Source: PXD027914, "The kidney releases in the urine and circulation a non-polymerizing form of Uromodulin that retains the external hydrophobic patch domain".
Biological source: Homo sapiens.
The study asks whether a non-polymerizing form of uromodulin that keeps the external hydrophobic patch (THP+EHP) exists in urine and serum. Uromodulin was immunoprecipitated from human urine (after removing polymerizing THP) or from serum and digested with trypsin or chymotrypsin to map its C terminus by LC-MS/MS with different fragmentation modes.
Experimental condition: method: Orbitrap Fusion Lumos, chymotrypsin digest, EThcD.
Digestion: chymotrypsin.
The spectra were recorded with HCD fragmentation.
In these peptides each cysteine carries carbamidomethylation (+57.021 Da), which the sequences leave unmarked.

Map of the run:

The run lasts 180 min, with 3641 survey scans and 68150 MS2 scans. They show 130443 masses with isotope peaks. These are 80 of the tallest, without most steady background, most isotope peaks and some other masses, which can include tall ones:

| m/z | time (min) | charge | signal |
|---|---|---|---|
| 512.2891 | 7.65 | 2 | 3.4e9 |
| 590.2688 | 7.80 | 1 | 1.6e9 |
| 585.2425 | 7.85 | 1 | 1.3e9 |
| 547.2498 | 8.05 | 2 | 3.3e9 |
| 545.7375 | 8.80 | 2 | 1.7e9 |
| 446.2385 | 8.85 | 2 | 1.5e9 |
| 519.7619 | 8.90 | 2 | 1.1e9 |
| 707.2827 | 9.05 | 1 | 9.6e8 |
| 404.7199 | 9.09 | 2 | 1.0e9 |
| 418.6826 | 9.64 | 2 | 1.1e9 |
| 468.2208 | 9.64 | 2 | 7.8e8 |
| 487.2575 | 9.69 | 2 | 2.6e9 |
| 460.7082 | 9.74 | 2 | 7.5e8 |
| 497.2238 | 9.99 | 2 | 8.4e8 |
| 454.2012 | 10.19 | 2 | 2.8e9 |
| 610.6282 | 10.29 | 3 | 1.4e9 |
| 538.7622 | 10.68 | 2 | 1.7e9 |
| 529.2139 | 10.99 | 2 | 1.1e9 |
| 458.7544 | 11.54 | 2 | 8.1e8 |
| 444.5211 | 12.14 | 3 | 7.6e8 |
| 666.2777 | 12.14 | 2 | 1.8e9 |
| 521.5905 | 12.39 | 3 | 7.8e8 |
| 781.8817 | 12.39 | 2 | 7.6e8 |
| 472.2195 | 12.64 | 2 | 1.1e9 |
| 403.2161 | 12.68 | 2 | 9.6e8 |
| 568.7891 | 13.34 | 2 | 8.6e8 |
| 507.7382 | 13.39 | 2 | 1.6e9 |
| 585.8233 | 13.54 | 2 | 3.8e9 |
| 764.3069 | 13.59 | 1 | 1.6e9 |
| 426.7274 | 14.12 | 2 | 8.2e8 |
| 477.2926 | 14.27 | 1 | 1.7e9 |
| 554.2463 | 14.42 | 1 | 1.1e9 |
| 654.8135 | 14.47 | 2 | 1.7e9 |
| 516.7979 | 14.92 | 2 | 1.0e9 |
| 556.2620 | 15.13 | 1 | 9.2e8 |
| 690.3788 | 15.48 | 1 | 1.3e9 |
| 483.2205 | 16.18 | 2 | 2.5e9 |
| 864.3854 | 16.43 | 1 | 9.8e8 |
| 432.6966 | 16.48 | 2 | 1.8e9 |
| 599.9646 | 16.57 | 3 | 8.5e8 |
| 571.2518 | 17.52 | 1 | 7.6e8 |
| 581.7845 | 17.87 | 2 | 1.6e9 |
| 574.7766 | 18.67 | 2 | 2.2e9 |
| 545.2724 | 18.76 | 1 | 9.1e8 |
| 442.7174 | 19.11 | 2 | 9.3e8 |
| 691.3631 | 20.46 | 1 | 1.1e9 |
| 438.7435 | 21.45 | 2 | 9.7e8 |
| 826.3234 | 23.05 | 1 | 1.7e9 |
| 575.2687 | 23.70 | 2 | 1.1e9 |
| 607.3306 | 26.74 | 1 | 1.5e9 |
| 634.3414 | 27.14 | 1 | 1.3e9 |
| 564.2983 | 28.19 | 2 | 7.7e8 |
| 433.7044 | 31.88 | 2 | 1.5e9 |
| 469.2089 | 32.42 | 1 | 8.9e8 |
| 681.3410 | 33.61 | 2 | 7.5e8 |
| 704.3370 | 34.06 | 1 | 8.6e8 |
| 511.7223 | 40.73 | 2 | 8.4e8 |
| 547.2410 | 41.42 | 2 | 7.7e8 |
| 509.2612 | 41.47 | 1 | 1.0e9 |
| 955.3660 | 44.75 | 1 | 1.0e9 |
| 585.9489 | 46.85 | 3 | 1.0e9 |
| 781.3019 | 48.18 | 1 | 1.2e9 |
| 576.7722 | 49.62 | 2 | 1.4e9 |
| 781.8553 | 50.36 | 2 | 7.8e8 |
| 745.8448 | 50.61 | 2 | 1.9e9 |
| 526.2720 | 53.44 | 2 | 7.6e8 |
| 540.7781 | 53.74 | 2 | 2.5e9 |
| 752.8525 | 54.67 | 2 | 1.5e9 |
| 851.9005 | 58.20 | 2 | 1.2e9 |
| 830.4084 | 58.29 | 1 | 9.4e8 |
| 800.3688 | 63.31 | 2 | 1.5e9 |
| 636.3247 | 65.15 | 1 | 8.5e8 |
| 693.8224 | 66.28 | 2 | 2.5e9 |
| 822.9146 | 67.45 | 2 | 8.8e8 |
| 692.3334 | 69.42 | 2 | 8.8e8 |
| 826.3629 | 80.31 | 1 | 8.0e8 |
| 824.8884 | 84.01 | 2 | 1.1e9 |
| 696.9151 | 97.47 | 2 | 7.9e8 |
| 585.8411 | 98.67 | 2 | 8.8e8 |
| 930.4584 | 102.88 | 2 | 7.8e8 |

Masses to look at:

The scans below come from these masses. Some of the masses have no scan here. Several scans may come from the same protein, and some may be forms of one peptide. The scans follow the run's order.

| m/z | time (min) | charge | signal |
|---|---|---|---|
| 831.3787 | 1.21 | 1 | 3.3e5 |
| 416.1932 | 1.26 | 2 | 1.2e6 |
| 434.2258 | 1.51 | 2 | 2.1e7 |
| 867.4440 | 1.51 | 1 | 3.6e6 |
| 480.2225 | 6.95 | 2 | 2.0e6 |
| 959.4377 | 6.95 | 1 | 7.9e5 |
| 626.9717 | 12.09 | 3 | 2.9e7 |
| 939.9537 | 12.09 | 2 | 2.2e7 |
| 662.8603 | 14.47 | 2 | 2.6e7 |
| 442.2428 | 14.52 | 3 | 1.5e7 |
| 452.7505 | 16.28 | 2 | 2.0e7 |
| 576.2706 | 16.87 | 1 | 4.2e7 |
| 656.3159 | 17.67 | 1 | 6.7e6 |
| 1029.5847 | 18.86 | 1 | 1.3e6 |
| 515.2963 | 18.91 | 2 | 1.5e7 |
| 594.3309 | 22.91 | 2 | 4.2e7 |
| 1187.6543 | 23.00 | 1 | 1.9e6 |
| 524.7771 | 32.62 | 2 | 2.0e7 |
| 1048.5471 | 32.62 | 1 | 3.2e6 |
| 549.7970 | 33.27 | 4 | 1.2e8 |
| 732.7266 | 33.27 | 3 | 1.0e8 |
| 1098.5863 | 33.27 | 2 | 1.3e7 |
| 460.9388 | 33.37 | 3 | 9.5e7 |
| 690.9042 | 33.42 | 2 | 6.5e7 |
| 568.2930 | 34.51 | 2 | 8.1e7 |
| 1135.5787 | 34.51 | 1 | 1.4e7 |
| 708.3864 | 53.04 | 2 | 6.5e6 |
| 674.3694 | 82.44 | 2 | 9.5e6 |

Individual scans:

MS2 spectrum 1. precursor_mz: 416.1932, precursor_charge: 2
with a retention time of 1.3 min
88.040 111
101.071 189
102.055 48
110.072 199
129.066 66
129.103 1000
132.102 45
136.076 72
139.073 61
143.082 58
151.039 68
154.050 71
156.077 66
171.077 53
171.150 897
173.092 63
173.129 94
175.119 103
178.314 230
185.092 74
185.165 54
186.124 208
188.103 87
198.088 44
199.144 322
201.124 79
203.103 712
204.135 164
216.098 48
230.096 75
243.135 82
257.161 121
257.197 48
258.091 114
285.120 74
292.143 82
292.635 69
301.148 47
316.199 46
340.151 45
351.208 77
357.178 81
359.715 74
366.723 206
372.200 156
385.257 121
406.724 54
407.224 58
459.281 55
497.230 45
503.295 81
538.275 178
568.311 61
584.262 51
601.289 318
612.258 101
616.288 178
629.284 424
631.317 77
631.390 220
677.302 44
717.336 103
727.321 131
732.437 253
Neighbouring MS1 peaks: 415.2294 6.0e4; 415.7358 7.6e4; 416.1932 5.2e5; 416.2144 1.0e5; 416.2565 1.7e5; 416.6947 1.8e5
Peaks accounted for:
203.103: y(2) +PS
616.288: y(5) +RPC
717.336: y(6) +T
216.098: b(2) +NT
372.200: b(3) +R
629.284: b(5) +PC
88.040: y(1)-H2O
185.092: y(2)-H2O
198.088: b(2)-H2O
612.258: b(5)-NH3
188.103: a(2)
601.289: a(5)
Best candidate: NTRPCPS 98%

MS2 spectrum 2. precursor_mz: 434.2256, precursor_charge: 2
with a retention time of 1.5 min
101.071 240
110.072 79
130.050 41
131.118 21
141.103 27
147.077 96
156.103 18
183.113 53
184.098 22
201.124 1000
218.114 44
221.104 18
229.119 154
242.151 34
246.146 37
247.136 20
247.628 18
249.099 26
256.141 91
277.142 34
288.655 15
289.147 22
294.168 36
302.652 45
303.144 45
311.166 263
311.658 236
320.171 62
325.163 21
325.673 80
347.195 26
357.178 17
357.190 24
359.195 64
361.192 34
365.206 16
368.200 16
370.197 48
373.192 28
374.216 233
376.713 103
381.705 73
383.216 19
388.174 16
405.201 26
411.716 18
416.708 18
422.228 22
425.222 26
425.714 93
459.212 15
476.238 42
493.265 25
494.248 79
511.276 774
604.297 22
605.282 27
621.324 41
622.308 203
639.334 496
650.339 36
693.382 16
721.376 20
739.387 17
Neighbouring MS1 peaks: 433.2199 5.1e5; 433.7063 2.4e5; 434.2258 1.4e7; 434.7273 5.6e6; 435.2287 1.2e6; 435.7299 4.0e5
Peaks accounted for:
147.077: y(1) +Q
218.114: y(2) +A
374.216: y(3) +R
511.276: y(4) +H
256.141: y(4)^2+
639.334: y(5) +Q
320.171: y(5)^2+
376.713: y(6)^2+ +L
229.119: b(2) +DL
357.178: b(3) +Q
650.339: b(5) +HR
325.673: b(5)^2+
721.376: b(6) +A
361.192: b(6)^2+
130.050: y(1)-NH3
357.190: y(3)-NH3
493.265: y(4)-H2O
494.248: y(4)-NH3
247.628: y(4)-NH3^2+
622.308: y(5)-NH3
311.658: y(5)-NH3^2+
368.200: y(6)-NH3^2+
201.124: a(2)
693.382: a(6)
425.222: precursor-H2O^2+
425.714: precursor-NH3^2+
242.151: internal LQ
294.168: internal HR
365.206: internal HRA
422.228: internal QHR
101.071: imm. Q
110.072: imm. H
Best candidate: DLQHRAQ 99%

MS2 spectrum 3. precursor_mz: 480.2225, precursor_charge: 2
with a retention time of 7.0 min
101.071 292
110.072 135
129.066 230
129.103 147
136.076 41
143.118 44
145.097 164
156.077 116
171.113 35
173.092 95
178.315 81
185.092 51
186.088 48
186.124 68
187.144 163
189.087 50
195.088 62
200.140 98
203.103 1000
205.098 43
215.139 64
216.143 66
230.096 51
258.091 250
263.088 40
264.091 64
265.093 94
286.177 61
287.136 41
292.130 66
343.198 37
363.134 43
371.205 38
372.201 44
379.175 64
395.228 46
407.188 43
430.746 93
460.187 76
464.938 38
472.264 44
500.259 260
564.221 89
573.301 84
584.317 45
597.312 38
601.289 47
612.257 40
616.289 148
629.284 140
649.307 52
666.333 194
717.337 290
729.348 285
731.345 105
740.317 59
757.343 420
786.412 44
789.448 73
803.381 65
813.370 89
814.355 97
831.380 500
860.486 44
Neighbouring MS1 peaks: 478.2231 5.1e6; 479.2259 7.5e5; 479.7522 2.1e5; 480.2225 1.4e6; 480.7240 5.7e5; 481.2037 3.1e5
Relative to scan 1, this peptide measures about 128.06 Da heavier. The peaks in common include scan 1's y(2), y(5) and y(6). Moved by the same mass: scan 1's b(3) to 500.259 (b(5) here), b(5) to 757.343 (b(7) here).
Peaks accounted for:
203.103: y(2) +PS
363.134: y(3) +C
460.187: y(4) +P
616.289: y(5) +R
717.337: y(6) +T
831.380: y(7) +N
129.066: b(2) +GA
500.259: b(5) +NTR
597.312: b(6) +P
757.343: b(7) +C
379.175: b(7)^2+
185.092: y(2)-H2O
813.370: y(7)-H2O
814.355: y(7)-NH3
407.188: y(7)-H2O^2+
740.317: b(7)-NH3
101.071: a(2)
472.264: a(5)
729.348: a(7)
186.088: internal AN
230.096: internal PC-CO
258.091: internal PC
287.136: internal ANT
372.201: internal NTR
Best candidate: GANTRPCPS 99%

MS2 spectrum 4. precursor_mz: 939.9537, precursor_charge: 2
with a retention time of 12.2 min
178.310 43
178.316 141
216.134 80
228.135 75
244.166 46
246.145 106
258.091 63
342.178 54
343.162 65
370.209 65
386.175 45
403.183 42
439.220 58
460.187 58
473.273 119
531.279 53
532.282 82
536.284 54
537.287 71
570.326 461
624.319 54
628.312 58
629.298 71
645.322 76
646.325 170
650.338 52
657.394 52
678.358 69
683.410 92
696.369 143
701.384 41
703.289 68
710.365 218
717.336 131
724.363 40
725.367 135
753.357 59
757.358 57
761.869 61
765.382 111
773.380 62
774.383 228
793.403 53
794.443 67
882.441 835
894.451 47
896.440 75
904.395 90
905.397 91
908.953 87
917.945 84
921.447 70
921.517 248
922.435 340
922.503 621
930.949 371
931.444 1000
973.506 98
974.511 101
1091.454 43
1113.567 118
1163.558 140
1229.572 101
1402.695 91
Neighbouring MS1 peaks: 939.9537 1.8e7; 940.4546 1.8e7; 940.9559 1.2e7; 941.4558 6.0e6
Against scan 2, the neutral mass is about 1011.46 Da heavier. Shared peaks include scan 2's b(5). Moved by the same mass, divided by the ion's charge: scan 2's y(2) to 1229.572 (y(12) here), y(4)^2+ to 761.869 (y(14)^2+ here), y(6)^2+ to 882.441 (y(16)^2+ here).
Peaks accounted for:
460.187: y(4)
717.336: y(6) +TR
1229.572: y(12)
761.869: y(14)^2+ +HR
882.441: y(16)^2+ +LQ
650.338: b(5)
710.365: b(13)^2+
753.357: y(14)-NH3^2+
1402.695: b(13)-NH3
930.949: precursor-H2O^2+
931.444: precursor-NH3^2+
Best candidate: DLQHRAQAGANTRPCPS 90%

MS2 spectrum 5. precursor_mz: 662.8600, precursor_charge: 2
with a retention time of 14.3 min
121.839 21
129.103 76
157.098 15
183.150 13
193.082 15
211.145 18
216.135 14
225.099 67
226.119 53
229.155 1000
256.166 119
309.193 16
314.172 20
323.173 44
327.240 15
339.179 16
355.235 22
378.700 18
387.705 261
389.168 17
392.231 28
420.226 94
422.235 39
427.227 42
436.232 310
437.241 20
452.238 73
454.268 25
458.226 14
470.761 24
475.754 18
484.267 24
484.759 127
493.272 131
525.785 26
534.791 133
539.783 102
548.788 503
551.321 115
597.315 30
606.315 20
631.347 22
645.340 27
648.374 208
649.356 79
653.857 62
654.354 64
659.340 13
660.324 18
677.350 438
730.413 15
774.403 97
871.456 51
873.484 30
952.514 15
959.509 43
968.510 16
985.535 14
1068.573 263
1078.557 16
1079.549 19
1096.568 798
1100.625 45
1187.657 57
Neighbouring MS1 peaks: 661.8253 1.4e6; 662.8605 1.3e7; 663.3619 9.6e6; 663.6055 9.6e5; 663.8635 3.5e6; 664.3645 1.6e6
Peaks accounted for:
229.155: y(2) +PL
454.268: y(4) +PQ
551.321: y(5) +P
648.374: y(6) +P
873.484: y(9) +PGA
1100.625: y(11) +AR
1187.657: y(12) +S
225.099: b(2) +HS
452.238: b(4) +AR
606.315: b(6) +PG
677.350: b(7) +A
339.179: b(7)^2+
774.403: b(8) +P
387.705: b(8)^2+
871.456: b(9) +P
436.232: b(9)^2+
968.510: b(10) +P
484.759: b(10)^2+
1096.568: b(11) +Q
548.788: b(11)^2+
597.315: b(12)^2+ +P
211.145: y(2)-H2O
437.241: y(4)-NH3
631.347: y(6)-NH3
659.340: b(7)-H2O
660.324: b(7)-NH3
378.700: b(8)-H2O^2+
427.227: b(9)-H2O^2+
475.754: b(10)-H2O^2+
1078.557: b(11)-H2O
1079.549: b(11)-NH3
539.783: b(11)-H2O^2+
649.356: a(7)
1068.573: a(11)
653.857: precursor-H2O^2+
654.354: precursor-NH3^2+
226.119: internal PQ
323.173: internal PPQ
420.226: internal PPPQ
Best candidate: HSARPGAPPPQPL 99%

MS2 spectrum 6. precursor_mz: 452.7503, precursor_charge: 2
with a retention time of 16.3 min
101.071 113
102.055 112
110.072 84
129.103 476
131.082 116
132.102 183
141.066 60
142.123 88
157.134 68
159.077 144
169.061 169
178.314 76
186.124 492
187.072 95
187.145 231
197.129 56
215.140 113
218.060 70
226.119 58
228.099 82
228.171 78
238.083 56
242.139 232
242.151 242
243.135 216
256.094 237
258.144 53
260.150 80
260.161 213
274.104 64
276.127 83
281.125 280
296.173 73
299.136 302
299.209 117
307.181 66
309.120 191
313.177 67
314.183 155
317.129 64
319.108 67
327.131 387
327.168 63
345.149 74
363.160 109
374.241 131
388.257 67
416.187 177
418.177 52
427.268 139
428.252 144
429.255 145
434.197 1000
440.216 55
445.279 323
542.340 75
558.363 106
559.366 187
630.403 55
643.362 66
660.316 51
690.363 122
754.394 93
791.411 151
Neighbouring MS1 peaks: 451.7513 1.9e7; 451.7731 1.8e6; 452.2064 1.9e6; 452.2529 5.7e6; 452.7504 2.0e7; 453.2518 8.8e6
Peaks accounted for:
132.102: y(1) +L
374.241: y(3) +KN
690.363: y(6) +GCV
791.411: y(7) +T
215.140: b(2) +IT
197.129: b(2)-H2O
187.145: a(2)
Best candidate: ITGCVKNL 65%

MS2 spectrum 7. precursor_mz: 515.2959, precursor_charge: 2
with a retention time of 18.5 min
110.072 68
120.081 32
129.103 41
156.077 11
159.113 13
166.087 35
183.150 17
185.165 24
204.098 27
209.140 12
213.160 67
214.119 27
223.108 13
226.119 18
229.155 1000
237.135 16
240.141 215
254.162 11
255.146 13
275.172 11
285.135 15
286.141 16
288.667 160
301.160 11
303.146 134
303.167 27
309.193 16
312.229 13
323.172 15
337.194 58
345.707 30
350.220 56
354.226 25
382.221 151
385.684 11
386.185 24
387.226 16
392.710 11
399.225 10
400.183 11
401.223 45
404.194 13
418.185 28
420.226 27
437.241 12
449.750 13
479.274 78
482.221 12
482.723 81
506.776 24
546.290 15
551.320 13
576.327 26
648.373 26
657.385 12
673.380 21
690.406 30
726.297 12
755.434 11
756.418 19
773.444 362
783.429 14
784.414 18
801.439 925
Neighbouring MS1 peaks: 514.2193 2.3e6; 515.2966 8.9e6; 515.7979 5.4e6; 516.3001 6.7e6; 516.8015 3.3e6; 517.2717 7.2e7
Compared with scan 5, the neutral mass is about 295.13 Da lighter. Shared peaks include that scan's y(2), y(5) and y(6). Shifted by that mass, divided by the ion's charge: that scan's b(7) to 382.221 (b(4) here), b(8) to 479.274 (b(5) here), b(8)^2+ to 240.141 (b(5)^2+ here), b(9) to 576.327 (b(6) here), b(9)^2+ to 288.667 (b(6)^2+ here).
Peaks accounted for:
229.155: y(2) +PL
551.320: y(5) +PPQ
648.373: y(6) +P
254.162: b(2) +RP
382.221: b(4) +GA
479.274: b(5) +P
240.141: b(5)^2+
576.327: b(6) +P
288.667: b(6)^2+
673.380: b(7) +P
337.194: b(7)^2+
801.439: b(8) +Q
401.223: b(8)^2+
449.750: b(9)^2+ +P
437.241: y(4)-NH3
237.135: b(2)-NH3
783.429: b(8)-H2O
784.414: b(8)-NH3
392.710: b(8)-NH3^2+
354.226: a(4)
773.444: a(8)
226.119: internal PQ
323.172: internal PPQ
420.226: internal PPPQ
Best candidate: RPGAPPPQPL 99%

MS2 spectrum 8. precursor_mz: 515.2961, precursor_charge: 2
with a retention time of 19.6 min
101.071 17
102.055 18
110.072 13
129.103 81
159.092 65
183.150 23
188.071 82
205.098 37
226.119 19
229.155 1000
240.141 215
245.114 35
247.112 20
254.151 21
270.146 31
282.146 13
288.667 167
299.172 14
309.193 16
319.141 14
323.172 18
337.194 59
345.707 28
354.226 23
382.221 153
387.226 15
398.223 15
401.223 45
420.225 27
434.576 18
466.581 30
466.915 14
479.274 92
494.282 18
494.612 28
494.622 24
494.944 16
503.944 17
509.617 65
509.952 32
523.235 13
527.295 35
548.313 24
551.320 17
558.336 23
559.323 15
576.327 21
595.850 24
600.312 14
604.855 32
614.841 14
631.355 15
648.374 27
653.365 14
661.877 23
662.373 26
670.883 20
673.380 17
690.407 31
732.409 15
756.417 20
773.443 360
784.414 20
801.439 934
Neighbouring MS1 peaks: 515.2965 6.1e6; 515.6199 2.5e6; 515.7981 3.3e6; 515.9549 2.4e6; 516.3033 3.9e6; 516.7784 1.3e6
Same precursor as scan 7. Shared peaks include that scan's b(6)^2+, b(7), b(7)^2+, b(8), b(8)^2+, y(2), y(5) and y(6).
Peaks accounted for:
229.155: y(2) +PL
551.320: y(5) +PPQ
648.374: y(6) +P
382.221: b(4)
479.274: b(5) +P
240.141: b(5)^2+
576.327: b(6) +P
288.667: b(6)^2+
673.380: b(7) +P
337.194: b(7)^2+
801.439: b(8) +Q
401.223: b(8)^2+
784.414: b(8)-NH3
354.226: a(4)
773.443: a(8)
226.119: internal PQ
323.172: internal PPQ
420.225: internal PPPQ
101.071: imm. Q
Best candidate: RPGAPPPQPL 99%

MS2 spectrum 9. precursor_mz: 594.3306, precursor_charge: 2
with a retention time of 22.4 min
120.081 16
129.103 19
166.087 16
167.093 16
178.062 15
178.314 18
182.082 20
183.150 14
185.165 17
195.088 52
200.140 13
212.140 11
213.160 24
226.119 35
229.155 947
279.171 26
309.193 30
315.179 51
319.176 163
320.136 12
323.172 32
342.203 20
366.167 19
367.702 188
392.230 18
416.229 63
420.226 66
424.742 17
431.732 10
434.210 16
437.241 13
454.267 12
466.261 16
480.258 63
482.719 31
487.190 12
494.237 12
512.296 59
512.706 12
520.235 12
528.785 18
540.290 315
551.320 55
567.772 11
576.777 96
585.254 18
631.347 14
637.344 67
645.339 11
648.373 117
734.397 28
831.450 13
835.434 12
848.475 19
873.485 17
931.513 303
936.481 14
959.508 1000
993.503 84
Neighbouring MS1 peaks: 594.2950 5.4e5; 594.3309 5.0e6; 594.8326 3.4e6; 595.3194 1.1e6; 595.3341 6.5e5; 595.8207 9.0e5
Against scan 5, this peptide measures about 137.06 Da lighter. The peaks in common include scan 5's y(2), y(4), y(5), y(6) and y(9). Moved by the same mass, divided by the ion's charge: scan 5's b(4) to 315.179 (b(3) here), b(7) to 540.290 (b(6) here), b(8) to 637.344 (b(7) here), b(8)^2+ to 319.176 (b(7)^2+ here), b(9) to 734.397 (b(8) here).
Peaks accounted for:
229.155: y(2) +PL
454.267: y(4) +PQ
551.320: y(5) +P
648.373: y(6) +P
873.485: y(9) +PGA
315.179: b(3) +SAR
540.290: b(6) +PGA
637.344: b(7) +P
319.176: b(7)^2+
734.397: b(8) +P
367.702: b(8)^2+
831.450: b(9) +P
416.229: b(9)^2+
959.508: b(10) +Q
480.258: b(10)^2+
528.785: b(11)^2+ +P
437.241: y(4)-NH3
631.347: y(6)-NH3
512.296: a(6)
931.513: a(10)
226.119: internal PQ
323.172: internal PPQ
420.226: internal PPPQ
Best candidate: SARPGAPPPQPL 99%

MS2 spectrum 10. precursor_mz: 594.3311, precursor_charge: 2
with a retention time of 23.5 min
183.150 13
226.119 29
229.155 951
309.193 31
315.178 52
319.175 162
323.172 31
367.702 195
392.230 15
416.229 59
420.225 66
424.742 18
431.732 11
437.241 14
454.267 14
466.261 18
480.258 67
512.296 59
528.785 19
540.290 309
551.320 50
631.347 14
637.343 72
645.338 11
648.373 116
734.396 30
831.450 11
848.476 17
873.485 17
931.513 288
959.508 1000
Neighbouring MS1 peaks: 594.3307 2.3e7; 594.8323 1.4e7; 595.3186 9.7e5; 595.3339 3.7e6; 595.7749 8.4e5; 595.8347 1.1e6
The same precursor as scan 9. The peaks in common include scan 9's b(10), b(10)^2+, b(11)^2+, y(2), y(4), y(5), y(6) and y(9).
Peaks accounted for:
229.155: y(2) +PL
454.267: y(4) +PQ
551.320: y(5) +P
648.373: y(6) +P
873.485: y(9) +PGA
315.178: b(3) +SAR
540.290: b(6) +PGA
637.343: b(7) +P
319.175: b(7)^2+
734.396: b(8) +P
367.702: b(8)^2+
831.450: b(9) +P
416.229: b(9)^2+
959.508: b(10) +Q
480.258: b(10)^2+
528.785: b(11)^2+ +P
437.241: y(4)-NH3
631.347: y(6)-NH3
512.296: a(6)
931.513: a(10)
226.119: internal PQ
323.172: internal PPQ
420.225: internal PPPQ
Best candidate: SARPGAPPPQPL 99%

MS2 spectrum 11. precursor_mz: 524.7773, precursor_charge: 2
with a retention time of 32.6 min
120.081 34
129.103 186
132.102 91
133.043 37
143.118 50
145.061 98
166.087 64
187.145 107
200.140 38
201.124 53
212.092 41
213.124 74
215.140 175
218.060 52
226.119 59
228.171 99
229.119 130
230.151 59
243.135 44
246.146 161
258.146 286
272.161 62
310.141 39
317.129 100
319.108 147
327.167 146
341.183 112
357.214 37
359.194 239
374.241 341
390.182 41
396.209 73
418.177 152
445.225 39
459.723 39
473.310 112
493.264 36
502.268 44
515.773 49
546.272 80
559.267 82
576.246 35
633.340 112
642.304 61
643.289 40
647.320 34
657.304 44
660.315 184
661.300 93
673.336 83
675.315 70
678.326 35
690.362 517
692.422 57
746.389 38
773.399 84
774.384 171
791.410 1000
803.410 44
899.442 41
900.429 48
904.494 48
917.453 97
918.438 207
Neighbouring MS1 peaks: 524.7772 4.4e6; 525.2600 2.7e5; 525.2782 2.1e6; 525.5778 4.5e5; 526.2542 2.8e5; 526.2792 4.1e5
Peaks accounted for:
132.102: y(1) +L
246.146: y(2) +N
374.241: y(3) +K
473.310: y(4) +V
633.340: y(5) +C
690.362: y(6) +G
791.410: y(7) +T
396.209: y(7)^2+
904.494: y(8) +I
145.061: b(2) +SG
258.146: b(3) +I
359.194: b(4) +T
576.246: b(6) +GC
675.315: b(7) +V
803.410: b(8) +K
917.453: b(9) +N
229.119: y(2)-NH3
357.214: y(3)-NH3
673.336: y(6)-NH3
773.399: y(7)-H2O
774.384: y(7)-NH3
341.183: b(4)-H2O
657.304: b(7)-H2O
899.442: b(9)-H2O
900.429: b(9)-NH3
230.151: a(3)
647.320: a(7)
515.773: precursor-H2O^2+
187.145: internal IT-CO
215.140: internal IT
218.060: internal GC
228.171: internal VK
272.161: internal GIT
317.129: internal GCV
319.108: internal TGC
418.177: internal TGCV
445.225: internal GCVK
133.043: imm. C(cam)
Best candidate: SGITGCVKNL 99%

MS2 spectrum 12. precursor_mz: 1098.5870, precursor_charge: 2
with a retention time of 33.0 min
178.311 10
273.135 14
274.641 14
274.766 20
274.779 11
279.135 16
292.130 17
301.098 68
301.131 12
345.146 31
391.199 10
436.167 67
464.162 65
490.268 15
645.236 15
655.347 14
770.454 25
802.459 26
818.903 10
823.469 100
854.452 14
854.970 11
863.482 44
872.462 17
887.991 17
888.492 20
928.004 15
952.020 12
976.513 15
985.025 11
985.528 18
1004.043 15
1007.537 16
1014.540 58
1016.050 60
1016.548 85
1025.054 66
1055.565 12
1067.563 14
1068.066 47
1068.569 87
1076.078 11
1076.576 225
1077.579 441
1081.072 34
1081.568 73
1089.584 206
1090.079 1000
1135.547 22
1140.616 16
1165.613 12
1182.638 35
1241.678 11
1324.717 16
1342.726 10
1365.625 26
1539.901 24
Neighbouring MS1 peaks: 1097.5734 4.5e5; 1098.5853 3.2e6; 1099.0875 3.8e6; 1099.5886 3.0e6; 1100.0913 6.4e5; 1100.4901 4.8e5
Peaks accounted for:
1014.540: y(8)
1241.678: y(10) +AR
1342.726: y(11) +T
863.482: y(14)^2+ +QVR
928.004: y(15)^2+ +E
985.025: y(16)^2+ +N
854.452: b(7)
1182.638: b(10) +TAR
823.469: b(14)^2+
887.991: b(15)^2+ +E
952.020: b(16)^2+ +Q
1016.050: b(17)^2+ +Q
1324.717: y(11)-H2O
854.970: y(14)-NH3^2+
976.513: y(16)-NH3^2+
1165.613: b(10)-NH3
1007.537: b(17)-NH3^2+
1089.584: precursor-H2O^2+
1090.079: precursor-NH3^2+
888.492: b(15)^2+ 13C
985.528: y(16)^2+ 13C
1016.548: b(17)^2+ 13C
Best candidate: INNEQVRTARPPLREQQF 99%

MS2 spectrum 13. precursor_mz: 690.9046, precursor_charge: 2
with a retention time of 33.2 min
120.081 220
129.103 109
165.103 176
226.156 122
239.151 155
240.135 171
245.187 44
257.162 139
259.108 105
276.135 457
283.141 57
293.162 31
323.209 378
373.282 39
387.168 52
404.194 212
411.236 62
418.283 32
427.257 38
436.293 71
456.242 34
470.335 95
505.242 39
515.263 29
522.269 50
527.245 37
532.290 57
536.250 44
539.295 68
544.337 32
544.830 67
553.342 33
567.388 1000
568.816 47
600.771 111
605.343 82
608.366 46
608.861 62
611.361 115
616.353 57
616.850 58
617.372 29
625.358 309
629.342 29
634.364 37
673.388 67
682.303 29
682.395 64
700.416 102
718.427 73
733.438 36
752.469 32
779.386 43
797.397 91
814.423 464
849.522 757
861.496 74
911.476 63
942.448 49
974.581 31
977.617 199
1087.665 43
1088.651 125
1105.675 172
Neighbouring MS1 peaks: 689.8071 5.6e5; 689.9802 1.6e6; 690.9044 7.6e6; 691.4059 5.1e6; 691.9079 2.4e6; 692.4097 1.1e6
Peaks accounted for:
245.187: y(2) +LL
373.282: y(3) +K
470.335: y(4) +P
567.388: y(5) +P
752.469: y(7) +GQ
849.522: y(8) +P
977.617: y(9) +K
1105.675: y(10) +Q
553.342: y(10)^2+
617.372: y(11)^2+ +Q
276.135: b(2) +FQ
404.194: b(3) +Q
532.290: b(4) +K
629.342: b(5) +P
814.423: b(7) +GQ
911.476: b(8) +P
456.242: b(8)^2+
568.816: b(10)^2+ +PK
625.358: b(11)^2+ +L
1088.651: y(10)-NH3
544.830: y(10)-NH3^2+
608.861: y(11)-NH3^2+
259.108: b(2)-NH3
387.168: b(3)-NH3
515.263: b(4)-NH3
797.397: b(7)-NH3
616.353: b(11)-H2O^2+
616.850: b(11)-NH3^2+
682.395: precursor-NH3^2+
226.156: internal KP
257.162: internal QK
283.141: internal PGQ
323.209: internal PPK
411.236: internal QKPG
436.293: internal PPKL
605.343: internal PGQPPK
120.081: imm. F
Best candidate: FQQKPGQPPKLL 99%

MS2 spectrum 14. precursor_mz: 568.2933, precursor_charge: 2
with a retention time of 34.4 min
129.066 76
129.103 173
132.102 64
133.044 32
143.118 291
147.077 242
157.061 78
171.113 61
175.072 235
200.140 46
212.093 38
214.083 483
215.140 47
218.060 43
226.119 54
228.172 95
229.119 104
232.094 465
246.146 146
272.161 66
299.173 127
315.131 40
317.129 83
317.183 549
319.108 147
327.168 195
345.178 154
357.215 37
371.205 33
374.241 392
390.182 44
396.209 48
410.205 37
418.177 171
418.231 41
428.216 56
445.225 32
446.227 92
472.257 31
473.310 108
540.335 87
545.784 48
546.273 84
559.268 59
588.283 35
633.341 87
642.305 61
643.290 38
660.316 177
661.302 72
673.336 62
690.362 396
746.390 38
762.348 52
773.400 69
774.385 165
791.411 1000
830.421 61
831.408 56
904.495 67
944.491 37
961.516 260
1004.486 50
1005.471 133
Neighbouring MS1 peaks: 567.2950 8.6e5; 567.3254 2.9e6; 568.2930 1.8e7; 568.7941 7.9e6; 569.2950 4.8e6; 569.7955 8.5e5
Against scan 11, this peptide measures about 87.03 Da heavier. The peaks in common include scan 11's y(2), y(3), y(4), y(5), y(6), y(7), y(7)^2+ and y(8). Shifted by that mass: that scan's b(2) to 232.094 (b(3) here), b(3) to 345.178 (b(4) here), b(4) to 446.227 (b(5) here), b(7) to 762.348 (b(8) here), b(9) to 1004.486 (b(10) here).
Peaks accounted for:
132.102: y(1) +L
246.146: y(2) +N
374.241: y(3) +K
473.310: y(4) +V
633.341: y(5) +C
690.362: y(6) +G
791.411: y(7) +T
396.209: y(7)^2+
904.495: y(8) +I
961.516: y(9) +G
175.072: b(2) +SS
232.094: b(3) +G
345.178: b(4) +I
446.227: b(5) +T
762.348: b(8) +GCV
1004.486: b(10) +KN
229.119: y(2)-NH3
357.215: y(3)-NH3
673.336: y(6)-NH3
773.400: y(7)-H2O
774.385: y(7)-NH3
944.491: y(9)-NH3
472.257: y(9)-H2O^2+
157.061: b(2)-H2O
214.083: b(3)-H2O
327.168: b(4)-H2O
428.216: b(5)-H2O
147.077: a(2)
317.183: a(4)
418.231: a(5)
143.118: internal GI-CO
171.113: internal GI
215.140: internal IT
218.060: internal GC
228.172: internal VK
272.161: internal GIT
317.129: internal GCV
319.108: internal TGC
418.177: internal TGCV
445.225: internal GCVK
133.044: imm. C(cam)
Best candidate: SSGITGCVKNL 99%

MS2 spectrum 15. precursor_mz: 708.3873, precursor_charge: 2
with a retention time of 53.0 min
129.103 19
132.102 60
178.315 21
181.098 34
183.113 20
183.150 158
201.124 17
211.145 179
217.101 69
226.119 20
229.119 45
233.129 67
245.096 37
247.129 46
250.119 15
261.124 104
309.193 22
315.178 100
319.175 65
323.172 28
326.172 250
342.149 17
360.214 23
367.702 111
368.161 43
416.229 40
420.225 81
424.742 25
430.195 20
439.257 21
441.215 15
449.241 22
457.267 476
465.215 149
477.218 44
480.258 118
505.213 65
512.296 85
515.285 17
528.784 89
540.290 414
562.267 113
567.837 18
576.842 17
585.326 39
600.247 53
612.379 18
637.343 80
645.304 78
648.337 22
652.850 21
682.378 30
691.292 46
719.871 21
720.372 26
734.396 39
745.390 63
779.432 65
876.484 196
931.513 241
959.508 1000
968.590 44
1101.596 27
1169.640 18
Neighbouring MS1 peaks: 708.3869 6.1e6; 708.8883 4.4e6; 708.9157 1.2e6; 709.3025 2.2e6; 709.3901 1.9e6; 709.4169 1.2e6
Relative to scan 10, this peptide measures about 228.11 Da heavier. Shared peaks include that scan's b(7), b(7)^2+, b(8), b(8)^2+, b(9)^2+, b(10), b(10)^2+ and b(11)^2+. Shifted by that mass: that scan's y(2) to 457.267 (y(4) here), y(4) to 682.378 (y(6) here), y(5) to 779.432 (y(7) here), y(6) to 876.484 (y(8) here), y(9) to 1101.596 (y(11) here).
Peaks accounted for:
132.102: y(1) +L
247.129: y(2) +D
360.214: y(3) +L
457.267: y(4) +P
585.326: y(5) +Q
682.378: y(6) +P
779.432: y(7) +P
876.484: y(8) +P
1101.596: y(11) +PGA
315.178: b(3) +SAR
540.290: b(6) +PGA
637.343: b(7) +P
319.175: b(7)^2+
734.396: b(8) +P
367.702: b(8)^2+
416.229: b(9)^2+ +P
959.508: b(10) +Q
480.258: b(10)^2+
528.784: b(11)^2+ +P
1169.640: b(12) +L
229.119: y(2)-H2O
439.257: y(4)-H2O
512.296: a(6)
931.513: a(10)
183.150: internal PL-CO
211.145: internal PL
226.119: internal PQ
323.172: internal PPQ
326.172: internal PLD
420.225: internal PPPQ
648.337: internal PPQPLD
Best candidate: SARPGAPPPQPLDL 99%

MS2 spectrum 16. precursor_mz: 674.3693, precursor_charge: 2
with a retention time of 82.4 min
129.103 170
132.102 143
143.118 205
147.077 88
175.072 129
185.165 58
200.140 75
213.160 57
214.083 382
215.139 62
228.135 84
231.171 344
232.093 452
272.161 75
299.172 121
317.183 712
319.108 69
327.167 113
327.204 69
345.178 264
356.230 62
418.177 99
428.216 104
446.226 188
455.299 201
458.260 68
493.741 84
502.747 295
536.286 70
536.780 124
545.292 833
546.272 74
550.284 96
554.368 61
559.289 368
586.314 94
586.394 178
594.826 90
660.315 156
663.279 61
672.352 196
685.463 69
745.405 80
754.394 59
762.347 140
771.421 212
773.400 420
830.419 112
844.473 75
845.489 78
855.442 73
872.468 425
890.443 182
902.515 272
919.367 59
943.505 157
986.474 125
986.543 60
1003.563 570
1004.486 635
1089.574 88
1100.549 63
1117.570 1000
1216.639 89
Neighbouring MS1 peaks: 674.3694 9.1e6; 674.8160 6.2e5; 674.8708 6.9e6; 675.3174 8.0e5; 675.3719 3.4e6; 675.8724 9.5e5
Against scan 14, this peptide measures about 212.15 Da heavier. The peaks in common include that scan's b(2), b(3), b(4), b(5), b(8), b(10) and y(1). Moved by the same mass: scan 14's y(3) to 586.394 (y(5) here), y(4) to 685.463 (y(6) here), y(5) to 845.489 (y(7) here), y(6) to 902.515 (y(8) here), y(7) to 1003.563 (y(9) here).
Peaks accounted for:
132.102: y(1) +L
231.171: y(2) +V
586.394: y(5) +KNL
685.463: y(6) +V
845.489: y(7) +C
902.515: y(8) +G
1003.563: y(9) +T
175.072: b(2) +SS
232.093: b(3) +G
345.178: b(4) +I
446.226: b(5) +T
663.279: b(7) +GC
762.347: b(8) +V
890.443: b(9) +K
1004.486: b(10) +N
502.747: b(10)^2+
1117.570: b(11) +L
559.289: b(11)^2+
1216.639: b(12) +V
213.160: y(2)-H2O
986.543: y(9)-NH3
214.083: b(3)-H2O
327.167: b(4)-H2O
428.216: b(5)-H2O
986.474: b(10)-H2O
493.741: b(10)-H2O^2+
1100.549: b(11)-NH3
550.284: b(11)-H2O^2+
147.077: a(2)
317.183: a(4)
1089.574: a(11)
200.140: internal NL-CO
215.139: internal IT
228.135: internal NL
272.161: internal GIT
319.108: internal TGC
327.204: internal NLV
356.230: internal KNL
418.177: internal TGCV
455.299: internal VKNL
Best candidate: SSGITGCVKNLVL 99%

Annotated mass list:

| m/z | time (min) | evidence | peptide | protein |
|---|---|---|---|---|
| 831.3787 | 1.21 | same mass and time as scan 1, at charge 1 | NTRPCPS | HSPG2 |
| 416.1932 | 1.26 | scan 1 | NTRPCPS | HSPG2 |
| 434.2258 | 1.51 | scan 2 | DLQHRAQ | HSPG2 |
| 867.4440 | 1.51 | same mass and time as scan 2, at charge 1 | DLQHRAQ | HSPG2 |
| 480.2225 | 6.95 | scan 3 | GANTRPCPS | HSPG2 |
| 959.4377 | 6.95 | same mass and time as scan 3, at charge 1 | GANTRPCPS | HSPG2 |
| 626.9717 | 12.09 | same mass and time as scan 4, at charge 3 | DLQHRAQAGANTRPCPS | HSPG2 |
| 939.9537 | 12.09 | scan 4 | DLQHRAQAGANTRPCPS | HSPG2 |
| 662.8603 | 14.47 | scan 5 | HSARPGAPPPQPL | HSPG2 |
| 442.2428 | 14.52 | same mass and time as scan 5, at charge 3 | HSARPGAPPPQPL | HSPG2 |
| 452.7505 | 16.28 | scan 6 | ITGCVKNL (uncertain) | HSPG2, if the peptide is right |
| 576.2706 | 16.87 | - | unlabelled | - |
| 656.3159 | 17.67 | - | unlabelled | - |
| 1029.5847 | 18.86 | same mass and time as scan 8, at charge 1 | RPGAPPPQPL | HSPG2 |
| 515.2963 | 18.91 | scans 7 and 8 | RPGAPPPQPL | HSPG2 |
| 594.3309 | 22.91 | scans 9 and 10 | SARPGAPPPQPL | HSPG2 |
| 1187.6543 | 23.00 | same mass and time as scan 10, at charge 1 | SARPGAPPPQPL | HSPG2 |
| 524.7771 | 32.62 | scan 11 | SGITGCVKNL | HSPG2 |
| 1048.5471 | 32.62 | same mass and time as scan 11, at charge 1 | SGITGCVKNL | HSPG2 |
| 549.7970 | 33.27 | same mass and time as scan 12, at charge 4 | INNEQVRTARPPLREQQF | - |
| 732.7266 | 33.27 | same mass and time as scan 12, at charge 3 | INNEQVRTARPPLREQQF | - |
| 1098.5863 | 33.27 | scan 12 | INNEQVRTARPPLREQQF | - |
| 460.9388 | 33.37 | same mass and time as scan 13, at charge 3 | FQQKPGQPPKLL | - |
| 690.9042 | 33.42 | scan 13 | FQQKPGQPPKLL | - |
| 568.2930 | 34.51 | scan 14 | SSGITGCVKNL | HSPG2 |
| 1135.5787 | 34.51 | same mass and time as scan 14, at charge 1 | SSGITGCVKNL | HSPG2 |
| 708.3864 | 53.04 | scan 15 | SARPGAPPPQPLDL | HSPG2 |
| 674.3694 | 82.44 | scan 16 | SSGITGCVKNLVL | HSPG2 |

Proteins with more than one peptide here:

- Scans 1, 2, 3, 4, 5, 7, 8, 9, 10, 11, 14, 15 and 16: 11 peptides of Basement membrane-specific heparan sulfate proteoglycan core protein (HSPG2, P98160). These scans cover residues 4349-4391 of its 4391 residues. Scan 6 may belong here too.